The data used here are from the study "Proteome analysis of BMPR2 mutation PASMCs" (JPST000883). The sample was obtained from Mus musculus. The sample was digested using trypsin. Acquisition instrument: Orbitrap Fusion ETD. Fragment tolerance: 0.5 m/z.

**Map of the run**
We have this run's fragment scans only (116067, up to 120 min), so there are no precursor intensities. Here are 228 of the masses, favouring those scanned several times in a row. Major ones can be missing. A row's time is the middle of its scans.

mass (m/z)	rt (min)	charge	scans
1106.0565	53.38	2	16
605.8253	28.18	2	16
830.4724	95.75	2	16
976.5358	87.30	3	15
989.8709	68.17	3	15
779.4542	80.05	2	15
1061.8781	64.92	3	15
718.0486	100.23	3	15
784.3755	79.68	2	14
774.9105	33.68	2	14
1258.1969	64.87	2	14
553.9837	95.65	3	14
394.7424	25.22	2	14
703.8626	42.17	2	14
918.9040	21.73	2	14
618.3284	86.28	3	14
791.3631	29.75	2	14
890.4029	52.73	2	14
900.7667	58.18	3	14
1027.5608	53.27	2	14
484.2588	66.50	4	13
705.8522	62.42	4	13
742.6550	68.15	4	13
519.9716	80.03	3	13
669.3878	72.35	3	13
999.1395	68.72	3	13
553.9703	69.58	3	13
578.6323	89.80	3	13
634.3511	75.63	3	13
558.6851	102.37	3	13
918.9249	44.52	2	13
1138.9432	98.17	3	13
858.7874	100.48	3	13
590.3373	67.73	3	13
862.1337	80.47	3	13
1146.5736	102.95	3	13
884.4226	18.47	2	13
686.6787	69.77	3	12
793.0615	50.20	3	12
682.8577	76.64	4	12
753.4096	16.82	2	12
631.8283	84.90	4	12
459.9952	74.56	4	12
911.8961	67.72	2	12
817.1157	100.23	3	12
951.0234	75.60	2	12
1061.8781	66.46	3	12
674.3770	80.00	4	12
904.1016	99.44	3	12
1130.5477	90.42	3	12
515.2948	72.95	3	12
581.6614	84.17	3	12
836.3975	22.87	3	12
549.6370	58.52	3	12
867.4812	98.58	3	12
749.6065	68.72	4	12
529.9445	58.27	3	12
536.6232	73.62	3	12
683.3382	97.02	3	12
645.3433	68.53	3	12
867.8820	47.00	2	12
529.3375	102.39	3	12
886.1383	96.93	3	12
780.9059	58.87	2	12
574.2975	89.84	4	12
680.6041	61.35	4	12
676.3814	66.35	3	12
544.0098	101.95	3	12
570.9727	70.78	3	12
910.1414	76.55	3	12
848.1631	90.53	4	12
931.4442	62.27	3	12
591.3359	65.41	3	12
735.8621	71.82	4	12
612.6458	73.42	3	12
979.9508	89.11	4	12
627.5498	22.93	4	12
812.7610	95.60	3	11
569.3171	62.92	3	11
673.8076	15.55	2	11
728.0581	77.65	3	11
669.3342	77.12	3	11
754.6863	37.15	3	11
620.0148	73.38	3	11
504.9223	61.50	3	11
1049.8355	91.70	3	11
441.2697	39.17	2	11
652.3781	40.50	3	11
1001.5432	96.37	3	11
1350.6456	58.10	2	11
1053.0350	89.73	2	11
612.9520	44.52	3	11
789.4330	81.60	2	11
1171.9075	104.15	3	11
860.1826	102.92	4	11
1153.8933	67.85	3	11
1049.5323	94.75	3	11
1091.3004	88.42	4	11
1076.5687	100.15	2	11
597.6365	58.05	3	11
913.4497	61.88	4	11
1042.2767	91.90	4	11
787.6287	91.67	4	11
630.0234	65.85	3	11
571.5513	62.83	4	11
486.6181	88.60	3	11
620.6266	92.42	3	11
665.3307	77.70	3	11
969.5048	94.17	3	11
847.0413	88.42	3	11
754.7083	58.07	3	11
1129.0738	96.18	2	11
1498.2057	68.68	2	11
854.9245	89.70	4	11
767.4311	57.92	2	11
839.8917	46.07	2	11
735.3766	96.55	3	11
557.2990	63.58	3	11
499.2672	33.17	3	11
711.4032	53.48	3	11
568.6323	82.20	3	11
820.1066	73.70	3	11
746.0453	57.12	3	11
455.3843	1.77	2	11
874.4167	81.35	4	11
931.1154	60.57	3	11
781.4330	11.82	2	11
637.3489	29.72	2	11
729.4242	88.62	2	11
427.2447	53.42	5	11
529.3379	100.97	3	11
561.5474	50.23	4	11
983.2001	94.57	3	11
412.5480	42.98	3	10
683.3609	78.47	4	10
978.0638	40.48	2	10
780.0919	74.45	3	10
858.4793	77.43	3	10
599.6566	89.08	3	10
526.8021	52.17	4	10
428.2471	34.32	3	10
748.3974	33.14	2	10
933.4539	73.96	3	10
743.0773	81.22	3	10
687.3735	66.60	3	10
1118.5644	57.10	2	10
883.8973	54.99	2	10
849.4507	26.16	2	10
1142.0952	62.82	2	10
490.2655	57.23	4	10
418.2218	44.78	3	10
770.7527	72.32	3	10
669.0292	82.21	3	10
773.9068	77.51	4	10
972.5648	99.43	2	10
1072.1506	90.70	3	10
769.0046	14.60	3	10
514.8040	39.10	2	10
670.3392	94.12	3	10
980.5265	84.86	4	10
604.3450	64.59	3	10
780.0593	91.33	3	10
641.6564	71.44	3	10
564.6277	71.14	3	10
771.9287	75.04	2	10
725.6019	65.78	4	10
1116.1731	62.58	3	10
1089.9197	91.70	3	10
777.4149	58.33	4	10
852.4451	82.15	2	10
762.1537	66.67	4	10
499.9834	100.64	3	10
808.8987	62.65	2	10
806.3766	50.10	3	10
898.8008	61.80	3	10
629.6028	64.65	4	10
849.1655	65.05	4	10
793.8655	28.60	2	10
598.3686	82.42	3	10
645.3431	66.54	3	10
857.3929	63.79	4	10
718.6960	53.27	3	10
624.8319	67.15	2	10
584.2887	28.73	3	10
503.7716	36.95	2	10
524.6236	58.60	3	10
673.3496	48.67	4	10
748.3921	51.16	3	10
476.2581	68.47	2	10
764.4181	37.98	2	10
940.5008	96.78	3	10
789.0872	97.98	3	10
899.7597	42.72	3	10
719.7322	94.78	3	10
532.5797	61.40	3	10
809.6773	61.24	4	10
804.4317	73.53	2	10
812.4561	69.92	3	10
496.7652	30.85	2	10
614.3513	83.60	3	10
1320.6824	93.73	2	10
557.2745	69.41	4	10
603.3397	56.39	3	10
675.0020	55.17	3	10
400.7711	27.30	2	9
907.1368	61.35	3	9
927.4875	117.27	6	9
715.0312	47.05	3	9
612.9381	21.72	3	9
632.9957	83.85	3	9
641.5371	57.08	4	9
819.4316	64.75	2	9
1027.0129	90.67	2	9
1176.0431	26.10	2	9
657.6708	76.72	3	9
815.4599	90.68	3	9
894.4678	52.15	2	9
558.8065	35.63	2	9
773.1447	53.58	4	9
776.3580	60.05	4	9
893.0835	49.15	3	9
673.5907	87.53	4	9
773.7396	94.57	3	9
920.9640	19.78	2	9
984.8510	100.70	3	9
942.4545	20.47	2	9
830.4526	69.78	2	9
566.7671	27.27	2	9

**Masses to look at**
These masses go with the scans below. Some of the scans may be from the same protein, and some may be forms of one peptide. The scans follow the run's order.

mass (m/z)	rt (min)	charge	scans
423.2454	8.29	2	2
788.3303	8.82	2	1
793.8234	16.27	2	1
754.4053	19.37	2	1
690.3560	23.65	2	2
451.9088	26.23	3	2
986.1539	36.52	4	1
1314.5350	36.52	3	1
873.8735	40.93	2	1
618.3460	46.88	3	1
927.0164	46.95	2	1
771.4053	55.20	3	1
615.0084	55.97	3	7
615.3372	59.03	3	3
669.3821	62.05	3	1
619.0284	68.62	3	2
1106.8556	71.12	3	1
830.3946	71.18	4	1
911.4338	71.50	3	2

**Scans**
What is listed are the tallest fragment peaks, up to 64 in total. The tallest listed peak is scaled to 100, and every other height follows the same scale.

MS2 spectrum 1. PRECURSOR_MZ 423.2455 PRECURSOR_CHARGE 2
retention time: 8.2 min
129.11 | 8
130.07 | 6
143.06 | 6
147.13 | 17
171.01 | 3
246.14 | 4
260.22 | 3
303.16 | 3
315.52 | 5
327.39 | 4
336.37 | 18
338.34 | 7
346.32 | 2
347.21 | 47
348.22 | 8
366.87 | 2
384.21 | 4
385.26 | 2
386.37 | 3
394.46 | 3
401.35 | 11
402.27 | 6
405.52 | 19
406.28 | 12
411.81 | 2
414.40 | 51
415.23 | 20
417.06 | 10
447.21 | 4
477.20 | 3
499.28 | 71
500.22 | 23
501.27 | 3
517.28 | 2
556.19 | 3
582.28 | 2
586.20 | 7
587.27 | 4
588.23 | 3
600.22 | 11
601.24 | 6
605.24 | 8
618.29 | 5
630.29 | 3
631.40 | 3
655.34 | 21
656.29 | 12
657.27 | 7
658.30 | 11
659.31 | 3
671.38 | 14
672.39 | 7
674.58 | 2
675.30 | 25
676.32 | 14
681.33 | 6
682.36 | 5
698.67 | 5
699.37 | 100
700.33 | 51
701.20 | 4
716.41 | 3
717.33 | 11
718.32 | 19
Possible sequences:
1. GIGRDTVK (99%)
Matched peaks: {"129.11": "y1-18", "143.06": "a2", "147.13": "y1", "171.01": "b2", "246.14": "y2", "347.21": "y3", "384.21": "b4", "414.40": "prec-18(2+)", "499.28": "b5", "500.22": "b5+i", "582.28": "b6-18", "600.22": "b6", "618.29": "y5", "658.30": "y6-17", "659.31": "y6-17+i", "671.38": "a7", "675.30": "y6", "676.32": "y6+i", "681.33": "b7-18", "699.37": "b7", "700.33": "b7+i"}

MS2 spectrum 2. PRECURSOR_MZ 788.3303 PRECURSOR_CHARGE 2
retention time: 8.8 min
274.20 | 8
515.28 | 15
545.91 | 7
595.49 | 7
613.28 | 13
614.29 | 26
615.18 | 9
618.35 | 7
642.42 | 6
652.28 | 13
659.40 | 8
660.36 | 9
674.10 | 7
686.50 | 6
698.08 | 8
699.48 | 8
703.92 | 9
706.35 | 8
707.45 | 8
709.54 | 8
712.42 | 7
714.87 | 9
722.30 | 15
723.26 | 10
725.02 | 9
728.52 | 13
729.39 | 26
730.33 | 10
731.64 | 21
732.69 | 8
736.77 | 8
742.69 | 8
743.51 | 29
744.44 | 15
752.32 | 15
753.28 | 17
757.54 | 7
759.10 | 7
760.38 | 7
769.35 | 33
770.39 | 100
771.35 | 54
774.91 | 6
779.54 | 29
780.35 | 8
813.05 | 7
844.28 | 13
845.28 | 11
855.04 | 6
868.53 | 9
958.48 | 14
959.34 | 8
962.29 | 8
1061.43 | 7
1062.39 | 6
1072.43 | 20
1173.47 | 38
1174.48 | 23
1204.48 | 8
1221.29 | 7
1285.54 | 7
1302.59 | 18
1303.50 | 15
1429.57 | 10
Possible sequences:
1. LC[+57.0215]ETNNDDC[+57.0215]VAHK (99%)
Matched peaks: {"274.20": "b2", "614.29": "y5", "615.18": "y5+i", "618.35": "b5", "712.42": "y6-17", "729.39": "y6", "730.33": "y6+i", "731.64": "y12(2+)", "779.54": "prec-18(2+)", "844.28": "y7", "958.48": "y8", "959.34": "y8+i", "962.29": "b8", "1072.43": "y9", "1173.47": "y10", "1174.48": "y10+i", "1204.48": "b10-17", "1221.29": "b10", "1285.54": "y11-17", "1302.59": "y11", "1303.50": "y11+i", "1429.57": "b12"}

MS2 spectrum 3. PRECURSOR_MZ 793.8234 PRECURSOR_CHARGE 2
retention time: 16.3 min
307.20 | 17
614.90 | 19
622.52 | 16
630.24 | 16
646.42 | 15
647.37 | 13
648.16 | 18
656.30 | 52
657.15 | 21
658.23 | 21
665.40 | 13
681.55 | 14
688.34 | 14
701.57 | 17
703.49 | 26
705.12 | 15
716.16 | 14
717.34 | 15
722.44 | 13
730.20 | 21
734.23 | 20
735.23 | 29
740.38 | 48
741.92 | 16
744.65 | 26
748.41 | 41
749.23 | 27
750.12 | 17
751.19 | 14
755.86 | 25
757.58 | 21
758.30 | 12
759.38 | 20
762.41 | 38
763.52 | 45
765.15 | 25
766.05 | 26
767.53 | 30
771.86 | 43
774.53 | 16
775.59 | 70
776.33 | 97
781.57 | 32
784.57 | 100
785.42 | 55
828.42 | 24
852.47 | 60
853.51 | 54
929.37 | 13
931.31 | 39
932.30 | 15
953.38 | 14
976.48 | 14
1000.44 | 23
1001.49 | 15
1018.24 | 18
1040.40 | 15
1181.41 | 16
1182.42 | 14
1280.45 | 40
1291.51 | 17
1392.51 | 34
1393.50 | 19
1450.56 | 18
Possible sequences:
1. HGTC[+57.0215]MATGDSYVC[+57.0215]K (99%)
Matched peaks: {"307.20": "y2", "630.24": "a6", "646.42": "y11(2+)", "656.30": "y5", "657.15": "y5+i", "658.23": "b6", "759.38": "b7", "784.57": "prec-18(2+)", "828.42": "y7", "929.37": "y8", "931.31": "b9", "932.30": "b9+i", "1000.44": "y9", "1001.49": "y9+i", "1018.24": "b10", "1181.41": "b11", "1182.42": "b11+i", "1280.45": "b12", "1291.51": "y11", "1392.51": "y12", "1393.50": "y12+i"}

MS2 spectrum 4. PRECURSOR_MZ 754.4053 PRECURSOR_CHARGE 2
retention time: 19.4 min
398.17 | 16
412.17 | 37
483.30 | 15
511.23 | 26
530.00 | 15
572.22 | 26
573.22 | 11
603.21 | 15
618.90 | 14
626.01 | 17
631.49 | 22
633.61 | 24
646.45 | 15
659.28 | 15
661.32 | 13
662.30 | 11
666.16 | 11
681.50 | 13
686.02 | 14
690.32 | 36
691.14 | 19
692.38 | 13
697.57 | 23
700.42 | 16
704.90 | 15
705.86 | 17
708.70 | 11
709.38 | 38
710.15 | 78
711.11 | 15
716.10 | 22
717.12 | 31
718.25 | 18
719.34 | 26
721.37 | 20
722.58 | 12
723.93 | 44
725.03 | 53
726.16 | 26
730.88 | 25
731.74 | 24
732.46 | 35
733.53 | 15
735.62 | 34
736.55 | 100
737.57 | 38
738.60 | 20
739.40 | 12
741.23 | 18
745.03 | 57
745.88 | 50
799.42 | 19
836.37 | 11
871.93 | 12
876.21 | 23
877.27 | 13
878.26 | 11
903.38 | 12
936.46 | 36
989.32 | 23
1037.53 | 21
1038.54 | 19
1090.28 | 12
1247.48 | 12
Possible sequences:
1. KIASATHNIYAYR (99%)
Matched peaks: {"412.17": "b8(2+)", "572.22": "y4", "573.22": "y4+i", "690.32": "y12(2+)", "709.38": "b7", "745.03": "prec-18(2+)", "799.42": "y6", "936.46": "y7", "1037.53": "y8"}

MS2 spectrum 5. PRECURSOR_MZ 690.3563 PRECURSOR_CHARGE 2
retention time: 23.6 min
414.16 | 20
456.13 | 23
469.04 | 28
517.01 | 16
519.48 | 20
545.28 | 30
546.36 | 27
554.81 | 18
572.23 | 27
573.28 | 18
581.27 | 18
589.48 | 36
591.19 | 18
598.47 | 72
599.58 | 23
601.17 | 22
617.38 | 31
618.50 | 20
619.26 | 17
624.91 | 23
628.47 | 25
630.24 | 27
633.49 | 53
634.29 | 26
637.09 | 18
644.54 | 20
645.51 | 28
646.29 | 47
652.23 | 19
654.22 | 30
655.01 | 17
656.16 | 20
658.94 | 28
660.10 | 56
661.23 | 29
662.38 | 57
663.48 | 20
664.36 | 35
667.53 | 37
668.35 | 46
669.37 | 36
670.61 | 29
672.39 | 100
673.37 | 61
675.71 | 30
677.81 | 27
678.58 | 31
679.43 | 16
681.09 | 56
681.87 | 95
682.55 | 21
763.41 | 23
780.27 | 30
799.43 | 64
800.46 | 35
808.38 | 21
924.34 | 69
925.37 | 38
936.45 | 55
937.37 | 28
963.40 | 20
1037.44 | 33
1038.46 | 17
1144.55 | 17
Against scan 4, the neutral mass is about 128.10 Da lighter. Recurring here: that scan's y4, y6, y7 and y8. Shifted by that mass: that scan's b7 to 581.27 (b6 here).
Possible sequences:
1. IASATHNIYAYR (99%)
Matched peaks: {"519.48": "y8(2+)", "554.81": "y9(2+)", "572.23": "y4", "581.27": "b6", "598.47": "y10(2+)", "681.09": "prec-18(2+)", "799.43": "y6", "800.46": "y6+i", "808.38": "b8", "936.45": "y7", "937.37": "y7+i", "1037.44": "y8", "1038.46": "y8+i"}

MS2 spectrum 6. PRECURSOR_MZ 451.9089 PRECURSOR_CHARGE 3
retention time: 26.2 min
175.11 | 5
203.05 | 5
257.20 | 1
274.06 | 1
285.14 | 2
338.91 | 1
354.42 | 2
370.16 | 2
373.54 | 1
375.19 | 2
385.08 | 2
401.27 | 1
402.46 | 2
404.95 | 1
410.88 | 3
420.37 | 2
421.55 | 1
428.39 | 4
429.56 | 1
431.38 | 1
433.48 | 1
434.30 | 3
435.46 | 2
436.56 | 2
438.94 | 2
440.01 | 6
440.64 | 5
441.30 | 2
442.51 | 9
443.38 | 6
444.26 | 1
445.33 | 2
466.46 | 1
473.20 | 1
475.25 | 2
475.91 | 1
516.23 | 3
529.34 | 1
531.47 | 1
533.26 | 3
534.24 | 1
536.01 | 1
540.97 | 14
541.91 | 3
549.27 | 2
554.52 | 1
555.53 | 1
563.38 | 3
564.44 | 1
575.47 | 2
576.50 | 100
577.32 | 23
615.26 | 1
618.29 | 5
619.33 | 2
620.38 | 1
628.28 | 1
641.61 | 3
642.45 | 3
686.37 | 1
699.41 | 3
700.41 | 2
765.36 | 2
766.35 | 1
Possible sequences:
1. AMAMELGPHKIR (99%)
Matched peaks: {"203.05": "b2", "410.88": "y7(2+)", "475.25": "y8(2+)", "516.23": "b5-18", "540.97": "y9(2+)", "576.50": "y10(2+)"}

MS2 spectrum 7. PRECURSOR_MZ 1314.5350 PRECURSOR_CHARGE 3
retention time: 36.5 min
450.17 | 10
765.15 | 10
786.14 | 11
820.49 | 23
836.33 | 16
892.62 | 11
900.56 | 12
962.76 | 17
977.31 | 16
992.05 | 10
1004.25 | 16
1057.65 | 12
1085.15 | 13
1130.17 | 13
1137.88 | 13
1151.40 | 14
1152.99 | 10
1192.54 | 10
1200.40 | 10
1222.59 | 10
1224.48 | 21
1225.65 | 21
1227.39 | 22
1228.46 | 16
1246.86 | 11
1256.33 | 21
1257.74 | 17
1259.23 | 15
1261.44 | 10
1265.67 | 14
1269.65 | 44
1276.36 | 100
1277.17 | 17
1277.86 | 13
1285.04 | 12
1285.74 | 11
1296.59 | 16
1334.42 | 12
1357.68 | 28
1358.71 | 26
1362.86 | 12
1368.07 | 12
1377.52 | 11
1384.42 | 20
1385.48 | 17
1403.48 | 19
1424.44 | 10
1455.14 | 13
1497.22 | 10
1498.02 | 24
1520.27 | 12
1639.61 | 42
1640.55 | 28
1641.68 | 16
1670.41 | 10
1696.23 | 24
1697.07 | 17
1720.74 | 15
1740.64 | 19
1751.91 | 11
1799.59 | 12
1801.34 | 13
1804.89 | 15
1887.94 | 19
Possible sequences:
1. EYVC[+57.0215]PGPHSEAPAC[+57.0215]NANSLSC[+57.0215]PSAC[+57.0215]SC[+57.0215]SNNIVDC[+57.0215]R as its M+1 isotope (80%)
Matched peaks: {"450.17": "y3", "820.49": "y14(2+)", "977.31": "y8", "1151.40": "b21(2+)", "1200.40": "b22(2+)", "1224.48": "y10", "1227.39": "b11", "1228.46": "b11+i", "1357.68": "y24(2+)", "1377.52": "b13-18", "1384.42": "y11", "1385.48": "y11+i", "1639.61": "y14", "1640.55": "y14+i", "1740.64": "b16", "1799.59": "y15"}

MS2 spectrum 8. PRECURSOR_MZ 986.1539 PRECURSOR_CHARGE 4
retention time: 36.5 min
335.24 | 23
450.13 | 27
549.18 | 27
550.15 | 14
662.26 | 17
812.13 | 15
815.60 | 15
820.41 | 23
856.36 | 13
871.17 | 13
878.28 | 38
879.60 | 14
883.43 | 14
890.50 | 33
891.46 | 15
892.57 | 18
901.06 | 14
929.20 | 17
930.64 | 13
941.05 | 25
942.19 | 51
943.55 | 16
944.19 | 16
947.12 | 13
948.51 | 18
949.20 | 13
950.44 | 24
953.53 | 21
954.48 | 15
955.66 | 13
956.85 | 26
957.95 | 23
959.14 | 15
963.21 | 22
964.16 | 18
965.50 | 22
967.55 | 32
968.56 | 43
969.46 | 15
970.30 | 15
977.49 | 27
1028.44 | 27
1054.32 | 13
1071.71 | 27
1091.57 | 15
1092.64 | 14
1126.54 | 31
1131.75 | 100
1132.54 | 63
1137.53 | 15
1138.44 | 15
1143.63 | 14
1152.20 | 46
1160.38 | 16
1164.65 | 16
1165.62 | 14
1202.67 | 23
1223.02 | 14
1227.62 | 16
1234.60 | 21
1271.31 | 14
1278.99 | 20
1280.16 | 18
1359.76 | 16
Possible sequences:
1. EYVC[+57.0215]PGPHSEAPAC[+57.0215]NANSLSC[+57.0215]PSAC[+57.0215]SC[+57.0215]SNNIVDC[+57.0215]R as its M+1 isotope (85%)
Matched peaks: {"335.24": "y2", "450.13": "y3", "549.18": "y4", "662.26": "y5", "820.41": "y14(2+)", "871.17": "b16(2+)", "890.50": "y7", "891.46": "y7+i", "944.19": "y16(2+)", "977.49": "y8", "1071.71": "b20(2+)", "1137.53": "y9", "1227.62": "b11", "1234.60": "b23-18(2+)", "1278.99": "b24(2+)"}

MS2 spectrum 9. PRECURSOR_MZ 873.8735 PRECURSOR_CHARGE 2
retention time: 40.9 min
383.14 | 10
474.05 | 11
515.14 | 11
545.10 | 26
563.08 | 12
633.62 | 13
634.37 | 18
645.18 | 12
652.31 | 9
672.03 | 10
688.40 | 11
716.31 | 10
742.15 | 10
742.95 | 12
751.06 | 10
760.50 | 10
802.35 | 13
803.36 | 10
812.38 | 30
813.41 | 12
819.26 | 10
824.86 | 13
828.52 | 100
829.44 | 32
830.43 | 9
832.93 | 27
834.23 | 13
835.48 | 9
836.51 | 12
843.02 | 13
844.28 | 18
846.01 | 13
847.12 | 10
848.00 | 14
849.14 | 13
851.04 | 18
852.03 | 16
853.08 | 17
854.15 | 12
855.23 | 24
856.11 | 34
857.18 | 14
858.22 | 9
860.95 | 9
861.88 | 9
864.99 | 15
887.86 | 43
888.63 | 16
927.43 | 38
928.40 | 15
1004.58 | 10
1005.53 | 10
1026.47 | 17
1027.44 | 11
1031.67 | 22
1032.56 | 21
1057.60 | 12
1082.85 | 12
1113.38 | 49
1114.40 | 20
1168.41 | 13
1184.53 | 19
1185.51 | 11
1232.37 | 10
Possible sequences:
1. C[+39.9949]TC[+57.0215]SAASVDC[+57.0215]HGLGLR (75%)
Matched peaks: {"474.05": "b4-18", "545.10": "b5-18", "563.08": "b5", "634.37": "y6-18", "652.31": "y6", "672.03": "y13(2+)", "802.35": "y15(2+) or b8-18", "812.38": "y7", "813.41": "y7+i", "864.99": "prec-18(2+)", "927.43": "y8", "928.40": "y8+i", "1026.47": "y9", "1027.44": "y9+i", "1113.38": "y10", "1114.40": "y10+i", "1184.53": "y11", "1185.51": "y11+i", "1232.37": "b11"}

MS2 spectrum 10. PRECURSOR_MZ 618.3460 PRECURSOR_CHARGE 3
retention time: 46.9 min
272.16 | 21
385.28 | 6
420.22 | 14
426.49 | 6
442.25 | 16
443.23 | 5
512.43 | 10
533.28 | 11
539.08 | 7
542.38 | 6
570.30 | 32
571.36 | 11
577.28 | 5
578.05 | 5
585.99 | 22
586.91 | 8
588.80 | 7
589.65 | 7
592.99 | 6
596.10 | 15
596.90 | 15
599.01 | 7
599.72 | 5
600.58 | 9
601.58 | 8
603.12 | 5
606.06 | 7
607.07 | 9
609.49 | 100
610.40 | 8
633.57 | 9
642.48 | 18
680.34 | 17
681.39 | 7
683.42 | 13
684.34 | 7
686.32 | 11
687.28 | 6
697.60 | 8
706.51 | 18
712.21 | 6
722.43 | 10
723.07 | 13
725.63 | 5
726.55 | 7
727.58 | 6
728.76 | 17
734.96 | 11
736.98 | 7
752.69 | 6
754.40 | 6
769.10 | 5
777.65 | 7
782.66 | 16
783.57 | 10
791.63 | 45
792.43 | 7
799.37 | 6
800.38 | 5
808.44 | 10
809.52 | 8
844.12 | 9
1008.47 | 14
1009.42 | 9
Possible sequences:
1. LTRLDLSENQIQGIPR (99%)
Matched peaks: {"272.16": "y2", "385.28": "y3", "442.25": "y4", "443.23": "y4+i", "570.30": "y5", "585.99": "b10(2+)", "633.57": "b11-18(2+)", "642.48": "b11(2+)", "683.42": "y6", "684.34": "y6+i", "706.51": "b12(2+)", "734.96": "b13(2+)", "791.63": "b14(2+)", "799.37": "b7"}

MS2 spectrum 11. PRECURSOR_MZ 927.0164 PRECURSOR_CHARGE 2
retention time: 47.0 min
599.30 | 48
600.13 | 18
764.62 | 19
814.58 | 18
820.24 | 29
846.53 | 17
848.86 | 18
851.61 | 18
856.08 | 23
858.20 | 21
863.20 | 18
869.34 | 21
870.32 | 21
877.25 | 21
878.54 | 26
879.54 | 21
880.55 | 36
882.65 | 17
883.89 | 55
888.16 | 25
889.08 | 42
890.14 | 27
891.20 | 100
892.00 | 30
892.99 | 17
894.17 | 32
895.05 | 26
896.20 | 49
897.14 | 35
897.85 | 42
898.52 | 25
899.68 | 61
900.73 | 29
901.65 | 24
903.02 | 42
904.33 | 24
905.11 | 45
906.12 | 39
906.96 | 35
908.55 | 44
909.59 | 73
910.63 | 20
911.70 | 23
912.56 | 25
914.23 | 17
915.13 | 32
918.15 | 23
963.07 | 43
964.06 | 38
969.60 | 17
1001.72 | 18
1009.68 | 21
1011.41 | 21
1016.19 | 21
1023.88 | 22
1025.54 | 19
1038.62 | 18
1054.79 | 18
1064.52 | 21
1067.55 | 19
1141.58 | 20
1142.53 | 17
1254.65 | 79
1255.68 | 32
Possible sequences:
1. LTRLDLSENQIQGIPR (90%)
Matched peaks: {"599.30": "b5", "600.13": "b5+i", "820.24": "y14(2+)", "918.15": "prec-18(2+)", "1025.54": "b9-17", "1141.58": "y10", "1142.53": "y10+i", "1254.65": "y11", "1255.68": "y11+i"}

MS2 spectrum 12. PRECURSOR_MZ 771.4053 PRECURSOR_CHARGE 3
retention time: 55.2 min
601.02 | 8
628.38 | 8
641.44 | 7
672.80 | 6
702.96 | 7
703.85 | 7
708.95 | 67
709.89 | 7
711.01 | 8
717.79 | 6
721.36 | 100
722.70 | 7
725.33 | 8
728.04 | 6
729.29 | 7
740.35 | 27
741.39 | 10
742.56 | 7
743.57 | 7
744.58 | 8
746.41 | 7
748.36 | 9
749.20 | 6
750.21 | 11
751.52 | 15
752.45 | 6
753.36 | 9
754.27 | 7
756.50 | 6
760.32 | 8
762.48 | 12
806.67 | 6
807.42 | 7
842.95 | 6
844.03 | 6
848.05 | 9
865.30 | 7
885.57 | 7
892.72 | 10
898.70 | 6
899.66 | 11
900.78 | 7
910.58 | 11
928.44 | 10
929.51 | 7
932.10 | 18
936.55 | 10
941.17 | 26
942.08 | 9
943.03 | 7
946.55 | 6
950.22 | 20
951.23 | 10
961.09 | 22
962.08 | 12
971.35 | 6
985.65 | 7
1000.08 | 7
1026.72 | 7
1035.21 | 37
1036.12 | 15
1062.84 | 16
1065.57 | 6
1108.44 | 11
Possible sequences:
1. GMPKDVTELYLEGNHLTAVPK (99%)
Matched peaks: {"708.95": "y19(3+)", "728.04": "y13(2+)", "729.29": "b7", "748.36": "y7-17", "892.72": "y16(2+)", "899.66": "b16(2+)", "936.55": "y9", "941.17": "b17-18(2+) or y17-18(2+)", "950.22": "y17(2+) or b17(2+)", "971.35": "b9", "1035.21": "b19(2+)", "1062.84": "y19(2+)", "1065.57": "y10"}

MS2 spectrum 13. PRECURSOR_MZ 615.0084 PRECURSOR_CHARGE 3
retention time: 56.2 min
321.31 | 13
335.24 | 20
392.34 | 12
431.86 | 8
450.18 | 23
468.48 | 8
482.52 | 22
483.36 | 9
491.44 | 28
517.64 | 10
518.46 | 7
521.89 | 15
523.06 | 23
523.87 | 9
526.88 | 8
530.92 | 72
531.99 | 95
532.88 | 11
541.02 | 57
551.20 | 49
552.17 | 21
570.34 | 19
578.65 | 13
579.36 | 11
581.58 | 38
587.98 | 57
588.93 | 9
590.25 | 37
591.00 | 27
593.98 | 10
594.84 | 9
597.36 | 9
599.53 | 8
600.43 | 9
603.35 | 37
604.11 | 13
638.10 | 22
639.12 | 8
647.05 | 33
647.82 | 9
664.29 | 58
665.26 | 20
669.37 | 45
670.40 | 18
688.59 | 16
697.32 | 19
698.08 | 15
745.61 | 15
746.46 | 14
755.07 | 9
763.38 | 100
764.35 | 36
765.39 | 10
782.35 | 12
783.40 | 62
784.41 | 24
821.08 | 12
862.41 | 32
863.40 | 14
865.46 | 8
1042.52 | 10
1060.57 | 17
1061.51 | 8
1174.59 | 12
Possible sequences:
1. IRVNSVNPTVVLTDMGK (99%)
Matched peaks: {"335.24": "b6(2+) or y3", "392.34": "b7(2+)", "450.18": "y4", "482.52": "y9(2+) or b9-18(2+)", "491.44": "b9(2+)", "521.89": "y10-18(2+)", "530.92": "y10(2+)", "531.99": "b10-18(2+)", "541.02": "b10(2+)", "551.20": "y5", "552.17": "y5+i", "570.34": "b5", "587.98": "y11(2+)", "590.25": "b11(2+)", "647.05": "b12(2+)", "664.29": "y6", "665.26": "y6+i", "669.37": "b6", "670.40": "b6+i", "688.59": "b13-18(2+)", "697.32": "b13(2+)", "755.07": "b14(2+)", "763.38": "y7", "764.35": "y7+i", "783.40": "b7", "784.41": "b7+i", "862.41": "y8", "863.40": "y8+i", "865.46": "y16(2+)", "1042.52": "y10-18", "1060.57": "y10", "1061.51": "y10+i", "1174.59": "y11"}

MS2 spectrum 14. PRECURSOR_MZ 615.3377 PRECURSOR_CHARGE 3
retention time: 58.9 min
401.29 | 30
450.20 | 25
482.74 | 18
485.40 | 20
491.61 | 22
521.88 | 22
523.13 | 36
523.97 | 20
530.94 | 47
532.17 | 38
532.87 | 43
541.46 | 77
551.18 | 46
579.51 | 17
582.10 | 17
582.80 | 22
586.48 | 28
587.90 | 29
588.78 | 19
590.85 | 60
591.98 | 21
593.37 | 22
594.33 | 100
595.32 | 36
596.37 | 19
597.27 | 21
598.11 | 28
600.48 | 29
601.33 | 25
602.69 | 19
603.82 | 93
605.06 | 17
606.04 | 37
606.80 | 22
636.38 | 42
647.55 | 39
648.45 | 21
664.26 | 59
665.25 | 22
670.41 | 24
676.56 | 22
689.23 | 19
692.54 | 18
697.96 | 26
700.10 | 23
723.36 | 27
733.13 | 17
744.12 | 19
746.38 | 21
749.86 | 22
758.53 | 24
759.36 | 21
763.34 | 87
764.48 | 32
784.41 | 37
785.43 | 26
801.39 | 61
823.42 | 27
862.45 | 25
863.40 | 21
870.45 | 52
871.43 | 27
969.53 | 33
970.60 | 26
Against scan 13, this peptide measures about 0.99 Da heavier. Shared peaks include that scan's b12(2+), y4, y5, y6, y7, y8, y10(2+) and y11(2+).
Possible sequences:
1. IRVN[+0.9840]SVNPTVVLTDMGK (75%)
2. IRVNSVN[+0.9840]PTVVLTDMGK (15%)
3. IR[+0.9840]VNSVNPTVVLTDMGK (5%)
Matched peaks (best match): {"450.20": "y4", "482.74": "y9(2+) or b9-18(2+)", "530.94": "y10(2+)", "541.46": "b10(2+)", "551.18": "y5", "587.90": "y11(2+)", "590.85": "b11(2+)", "647.55": "b12(2+)", "664.26": "y6", "665.25": "y6+i", "670.41": "b6", "697.96": "b13(2+)", "746.38": "b14-18(2+) or y7-17", "763.34": "y7", "764.48": "y7+i", "784.41": "b7", "862.45": "y8"}

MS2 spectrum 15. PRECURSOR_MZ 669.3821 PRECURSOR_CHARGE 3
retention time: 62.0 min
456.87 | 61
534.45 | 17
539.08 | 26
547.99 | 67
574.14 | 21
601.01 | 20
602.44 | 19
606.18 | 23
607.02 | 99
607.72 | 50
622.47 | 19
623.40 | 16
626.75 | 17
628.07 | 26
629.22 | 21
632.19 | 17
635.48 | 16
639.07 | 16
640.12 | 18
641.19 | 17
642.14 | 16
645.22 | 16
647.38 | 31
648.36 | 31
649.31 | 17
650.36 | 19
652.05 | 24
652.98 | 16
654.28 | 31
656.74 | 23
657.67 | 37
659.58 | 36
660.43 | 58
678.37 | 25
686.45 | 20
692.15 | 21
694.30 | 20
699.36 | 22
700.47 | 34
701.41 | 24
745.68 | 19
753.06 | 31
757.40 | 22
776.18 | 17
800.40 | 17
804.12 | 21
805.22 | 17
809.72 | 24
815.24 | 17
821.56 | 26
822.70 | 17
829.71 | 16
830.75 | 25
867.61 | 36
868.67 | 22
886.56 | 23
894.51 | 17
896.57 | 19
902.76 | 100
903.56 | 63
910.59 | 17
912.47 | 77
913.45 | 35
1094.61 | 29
Possible sequences:
1. GKGLTEIPANLPEGIVEIR (99%)
Matched peaks: {"456.87": "y8(2+)", "547.99": "b11(2+)", "654.28": "y12(2+)", "686.45": "y6", "699.36": "b7", "867.61": "b9", "868.67": "b9+i", "894.51": "y8-18", "912.47": "y8", "913.45": "y8+i", "1094.61": "b11"}

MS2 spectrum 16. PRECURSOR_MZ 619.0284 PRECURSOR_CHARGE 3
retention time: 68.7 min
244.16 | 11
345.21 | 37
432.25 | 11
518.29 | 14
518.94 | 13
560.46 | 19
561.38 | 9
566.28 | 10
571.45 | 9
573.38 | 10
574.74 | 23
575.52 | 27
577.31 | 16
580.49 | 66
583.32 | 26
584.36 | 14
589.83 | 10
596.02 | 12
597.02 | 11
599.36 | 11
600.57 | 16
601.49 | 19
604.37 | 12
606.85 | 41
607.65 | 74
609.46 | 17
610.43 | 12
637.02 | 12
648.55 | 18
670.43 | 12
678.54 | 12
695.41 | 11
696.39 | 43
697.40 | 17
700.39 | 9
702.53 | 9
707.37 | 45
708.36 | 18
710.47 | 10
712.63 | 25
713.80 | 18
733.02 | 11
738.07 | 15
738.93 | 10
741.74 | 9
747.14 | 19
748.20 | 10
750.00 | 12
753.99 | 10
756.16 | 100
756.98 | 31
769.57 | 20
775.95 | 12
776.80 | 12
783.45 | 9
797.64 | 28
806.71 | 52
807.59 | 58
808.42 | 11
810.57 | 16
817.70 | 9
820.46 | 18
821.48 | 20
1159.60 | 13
Possible sequences:
1. NKLQVLPELLFQSTPK (99%)
Matched peaks: {"244.16": "y2", "345.21": "y3", "432.25": "y4", "518.29": "b9(2+)", "580.49": "y10(2+)", "583.32": "b5", "637.02": "y11(2+)", "648.55": "b11(2+)", "696.39": "b6", "697.40": "b6+i", "707.37": "y6", "708.36": "y6+i", "712.63": "b12(2+)", "756.16": "b13(2+)", "797.64": "b14-18(2+)", "806.71": "b14(2+)", "820.46": "y7", "1159.60": "y10"}

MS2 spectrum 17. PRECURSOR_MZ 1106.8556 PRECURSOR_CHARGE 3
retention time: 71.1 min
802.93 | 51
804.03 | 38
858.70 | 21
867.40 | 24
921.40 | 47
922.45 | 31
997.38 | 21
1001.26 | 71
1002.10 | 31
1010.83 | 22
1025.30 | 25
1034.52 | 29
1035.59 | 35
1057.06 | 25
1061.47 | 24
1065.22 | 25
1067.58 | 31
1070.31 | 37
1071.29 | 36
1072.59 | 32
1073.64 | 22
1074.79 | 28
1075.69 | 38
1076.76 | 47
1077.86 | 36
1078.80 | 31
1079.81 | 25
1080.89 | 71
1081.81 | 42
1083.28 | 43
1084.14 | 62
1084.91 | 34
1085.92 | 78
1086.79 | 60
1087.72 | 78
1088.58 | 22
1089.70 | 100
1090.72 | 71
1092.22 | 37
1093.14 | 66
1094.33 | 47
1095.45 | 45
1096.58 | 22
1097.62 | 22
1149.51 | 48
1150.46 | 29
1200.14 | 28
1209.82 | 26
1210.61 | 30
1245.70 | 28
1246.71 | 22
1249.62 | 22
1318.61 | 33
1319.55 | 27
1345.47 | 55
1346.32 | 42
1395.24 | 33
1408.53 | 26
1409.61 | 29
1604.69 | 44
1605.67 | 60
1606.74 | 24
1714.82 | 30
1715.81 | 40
Possible sequences:
1. TNSDLVSLAKEC[+57.0215]PGIEPVC[+57.0215]VDLGDWDATEK (90%)
Matched peaks: {"867.40": "y15(2+)", "921.40": "y8", "922.45": "y8+i", "1001.26": "y18(2+)", "1034.52": "y9", "1080.89": "y19(2+)", "1085.92": "b20(2+)", "1149.51": "y10", "1150.46": "y10+i", "1209.82": "y21(2+)", "1318.61": "b12", "1319.55": "b12+i", "1345.47": "y24(2+)", "1408.53": "y12", "1604.69": "y14", "1714.82": "b16", "1715.81": "b16+i"}

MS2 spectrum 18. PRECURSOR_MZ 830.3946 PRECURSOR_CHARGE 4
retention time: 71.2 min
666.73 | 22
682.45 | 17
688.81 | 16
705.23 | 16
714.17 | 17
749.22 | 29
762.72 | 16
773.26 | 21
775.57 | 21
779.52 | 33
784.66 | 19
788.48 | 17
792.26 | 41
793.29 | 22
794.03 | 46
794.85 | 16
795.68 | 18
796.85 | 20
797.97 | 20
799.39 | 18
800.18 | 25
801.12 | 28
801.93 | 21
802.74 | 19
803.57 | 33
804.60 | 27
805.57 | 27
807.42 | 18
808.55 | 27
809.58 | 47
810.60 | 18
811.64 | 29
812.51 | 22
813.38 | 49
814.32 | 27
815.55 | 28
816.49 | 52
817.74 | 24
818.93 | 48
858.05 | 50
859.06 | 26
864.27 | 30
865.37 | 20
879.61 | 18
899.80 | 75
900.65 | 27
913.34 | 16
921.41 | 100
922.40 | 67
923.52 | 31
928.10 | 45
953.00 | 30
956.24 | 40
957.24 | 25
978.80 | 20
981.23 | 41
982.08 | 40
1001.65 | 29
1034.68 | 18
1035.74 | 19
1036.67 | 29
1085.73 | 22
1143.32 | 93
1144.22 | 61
Possible sequences:
1. TNSDLVSLAKEC[+57.0215]PGIEPVC[+57.0215]VDLGDWDATEK (90%)
Matched peaks: {"749.22": "y6", "858.05": "b16(2+)", "864.27": "y7", "865.37": "y7+i", "921.41": "y8", "922.40": "y8+i", "956.24": "b18(2+)", "1085.73": "b20(2+)", "1143.32": "b21(2+)"}

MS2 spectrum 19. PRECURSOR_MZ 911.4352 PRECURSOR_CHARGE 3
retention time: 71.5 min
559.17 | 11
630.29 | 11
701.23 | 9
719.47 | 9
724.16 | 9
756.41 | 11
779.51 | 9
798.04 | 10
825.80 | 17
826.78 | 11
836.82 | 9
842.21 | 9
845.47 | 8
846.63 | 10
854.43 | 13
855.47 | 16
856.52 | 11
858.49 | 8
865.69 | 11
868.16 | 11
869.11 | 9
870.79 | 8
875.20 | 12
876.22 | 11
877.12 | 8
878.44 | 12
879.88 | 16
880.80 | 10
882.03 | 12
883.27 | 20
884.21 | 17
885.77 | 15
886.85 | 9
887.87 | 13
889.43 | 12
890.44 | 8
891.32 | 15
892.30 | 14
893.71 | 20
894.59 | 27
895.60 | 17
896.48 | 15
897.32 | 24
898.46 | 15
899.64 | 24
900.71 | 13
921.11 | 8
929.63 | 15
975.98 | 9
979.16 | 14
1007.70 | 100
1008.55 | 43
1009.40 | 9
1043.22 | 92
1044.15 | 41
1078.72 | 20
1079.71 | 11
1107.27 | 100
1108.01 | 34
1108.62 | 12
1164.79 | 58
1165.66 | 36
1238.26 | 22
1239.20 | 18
Possible sequences:
1. EGAFDGAAGVQELMLTGNQLETMHGR (90%)
Matched peaks: {"559.17": "b6-18", "630.29": "b7-18", "719.47": "b8 or y20(3+)", "858.49": "b10-17", "865.69": "y15(2+)", "929.63": "y16(2+)", "979.16": "y17(2+)", "1007.70": "y18(2+)", "1043.22": "y19(2+)", "1078.72": "y20(2+)", "1107.27": "y21(2+)", "1108.01": "b22-18(2+)", "1164.79": "y22(2+)", "1238.26": "y23(2+)"}

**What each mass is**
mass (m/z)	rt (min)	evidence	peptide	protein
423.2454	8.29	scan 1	GIGRDTVK	Cbr2
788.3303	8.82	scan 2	LC[+57.0215]ETNNDDC[+57.0215]VAHK	Slit3
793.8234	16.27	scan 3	HGTC[+57.0215]MATGDSYVC[+57.0215]K	Slit3
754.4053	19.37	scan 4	KIASATHNIYAYR	Impact
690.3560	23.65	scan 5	IASATHNIYAYR	Impact
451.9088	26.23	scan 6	AMAMELGPHKIR	Cbr2
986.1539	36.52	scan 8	EYVC[+57.0215]PGPHSEAPAC[+57.0215]NANSLSC[+57.0215]PSAC[+57.0215]SC[+57.0215]SNNIVDC[+57.0215]R as its M+1 isotope	Slit3
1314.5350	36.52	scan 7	EYVC[+57.0215]PGPHSEAPAC[+57.0215]NANSLSC[+57.0215]PSAC[+57.0215]SC[+57.0215]SNNIVDC[+57.0215]R as its M+1 isotope (uncertain)	Slit3, if the peptide is right
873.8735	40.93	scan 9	C[+39.9949]TC[+57.0215]SAASVDC[+57.0215]HGLGLR (uncertain)	Slit3, if the peptide is right
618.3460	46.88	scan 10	LTRLDLSENQIQGIPR	Slit3
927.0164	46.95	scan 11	LTRLDLSENQIQGIPR	Slit3
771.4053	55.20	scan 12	GMPKDVTELYLEGNHLTAVPK	Slit3
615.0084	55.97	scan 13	IRVNSVNPTVVLTDMGK	Cbr2
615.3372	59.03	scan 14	IRVN[+0.9840]SVNPTVVLTDMGK (site uncertain)	Cbr2
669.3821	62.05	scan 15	GKGLTEIPANLPEGIVEIR	Slit3
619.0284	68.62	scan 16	NKLQVLPELLFQSTPK	Slit3
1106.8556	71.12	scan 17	TNSDLVSLAKEC[+57.0215]PGIEPVC[+57.0215]VDLGDWDATEK	Cbr2
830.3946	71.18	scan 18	TNSDLVSLAKEC[+57.0215]PGIEPVC[+57.0215]VDLGDWDATEK	Cbr2
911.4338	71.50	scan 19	EGAFDGAAGVQELMLTGNQLETMHGR	Slit3

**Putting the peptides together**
- Scans 1, 6, 13, 14, 17 and 18: 4 peptides of Carbonyl reductase [NADPH] 2 (Cbr2, P08074). These scans cover residues 18-25, 40-69 and 162-188 of its 244 residues.
- Scans 2, 3, 8, 10, 11, 12, 15, 16 and 19: 8 peptides of Slit homolog 3 protein (Slit3, Q9WVB4). These scans cover residues 119-150, 260-313, 574-599, 749-769, 1070-1082 and 1379-1392 of its 1523 residues. Scans 7 and 9 may belong here too.
- Scans 4 and 5: 2 peptides of Protein IMPACT (Impact, O55091). These scans cover residues 210-222 of its 318 residues.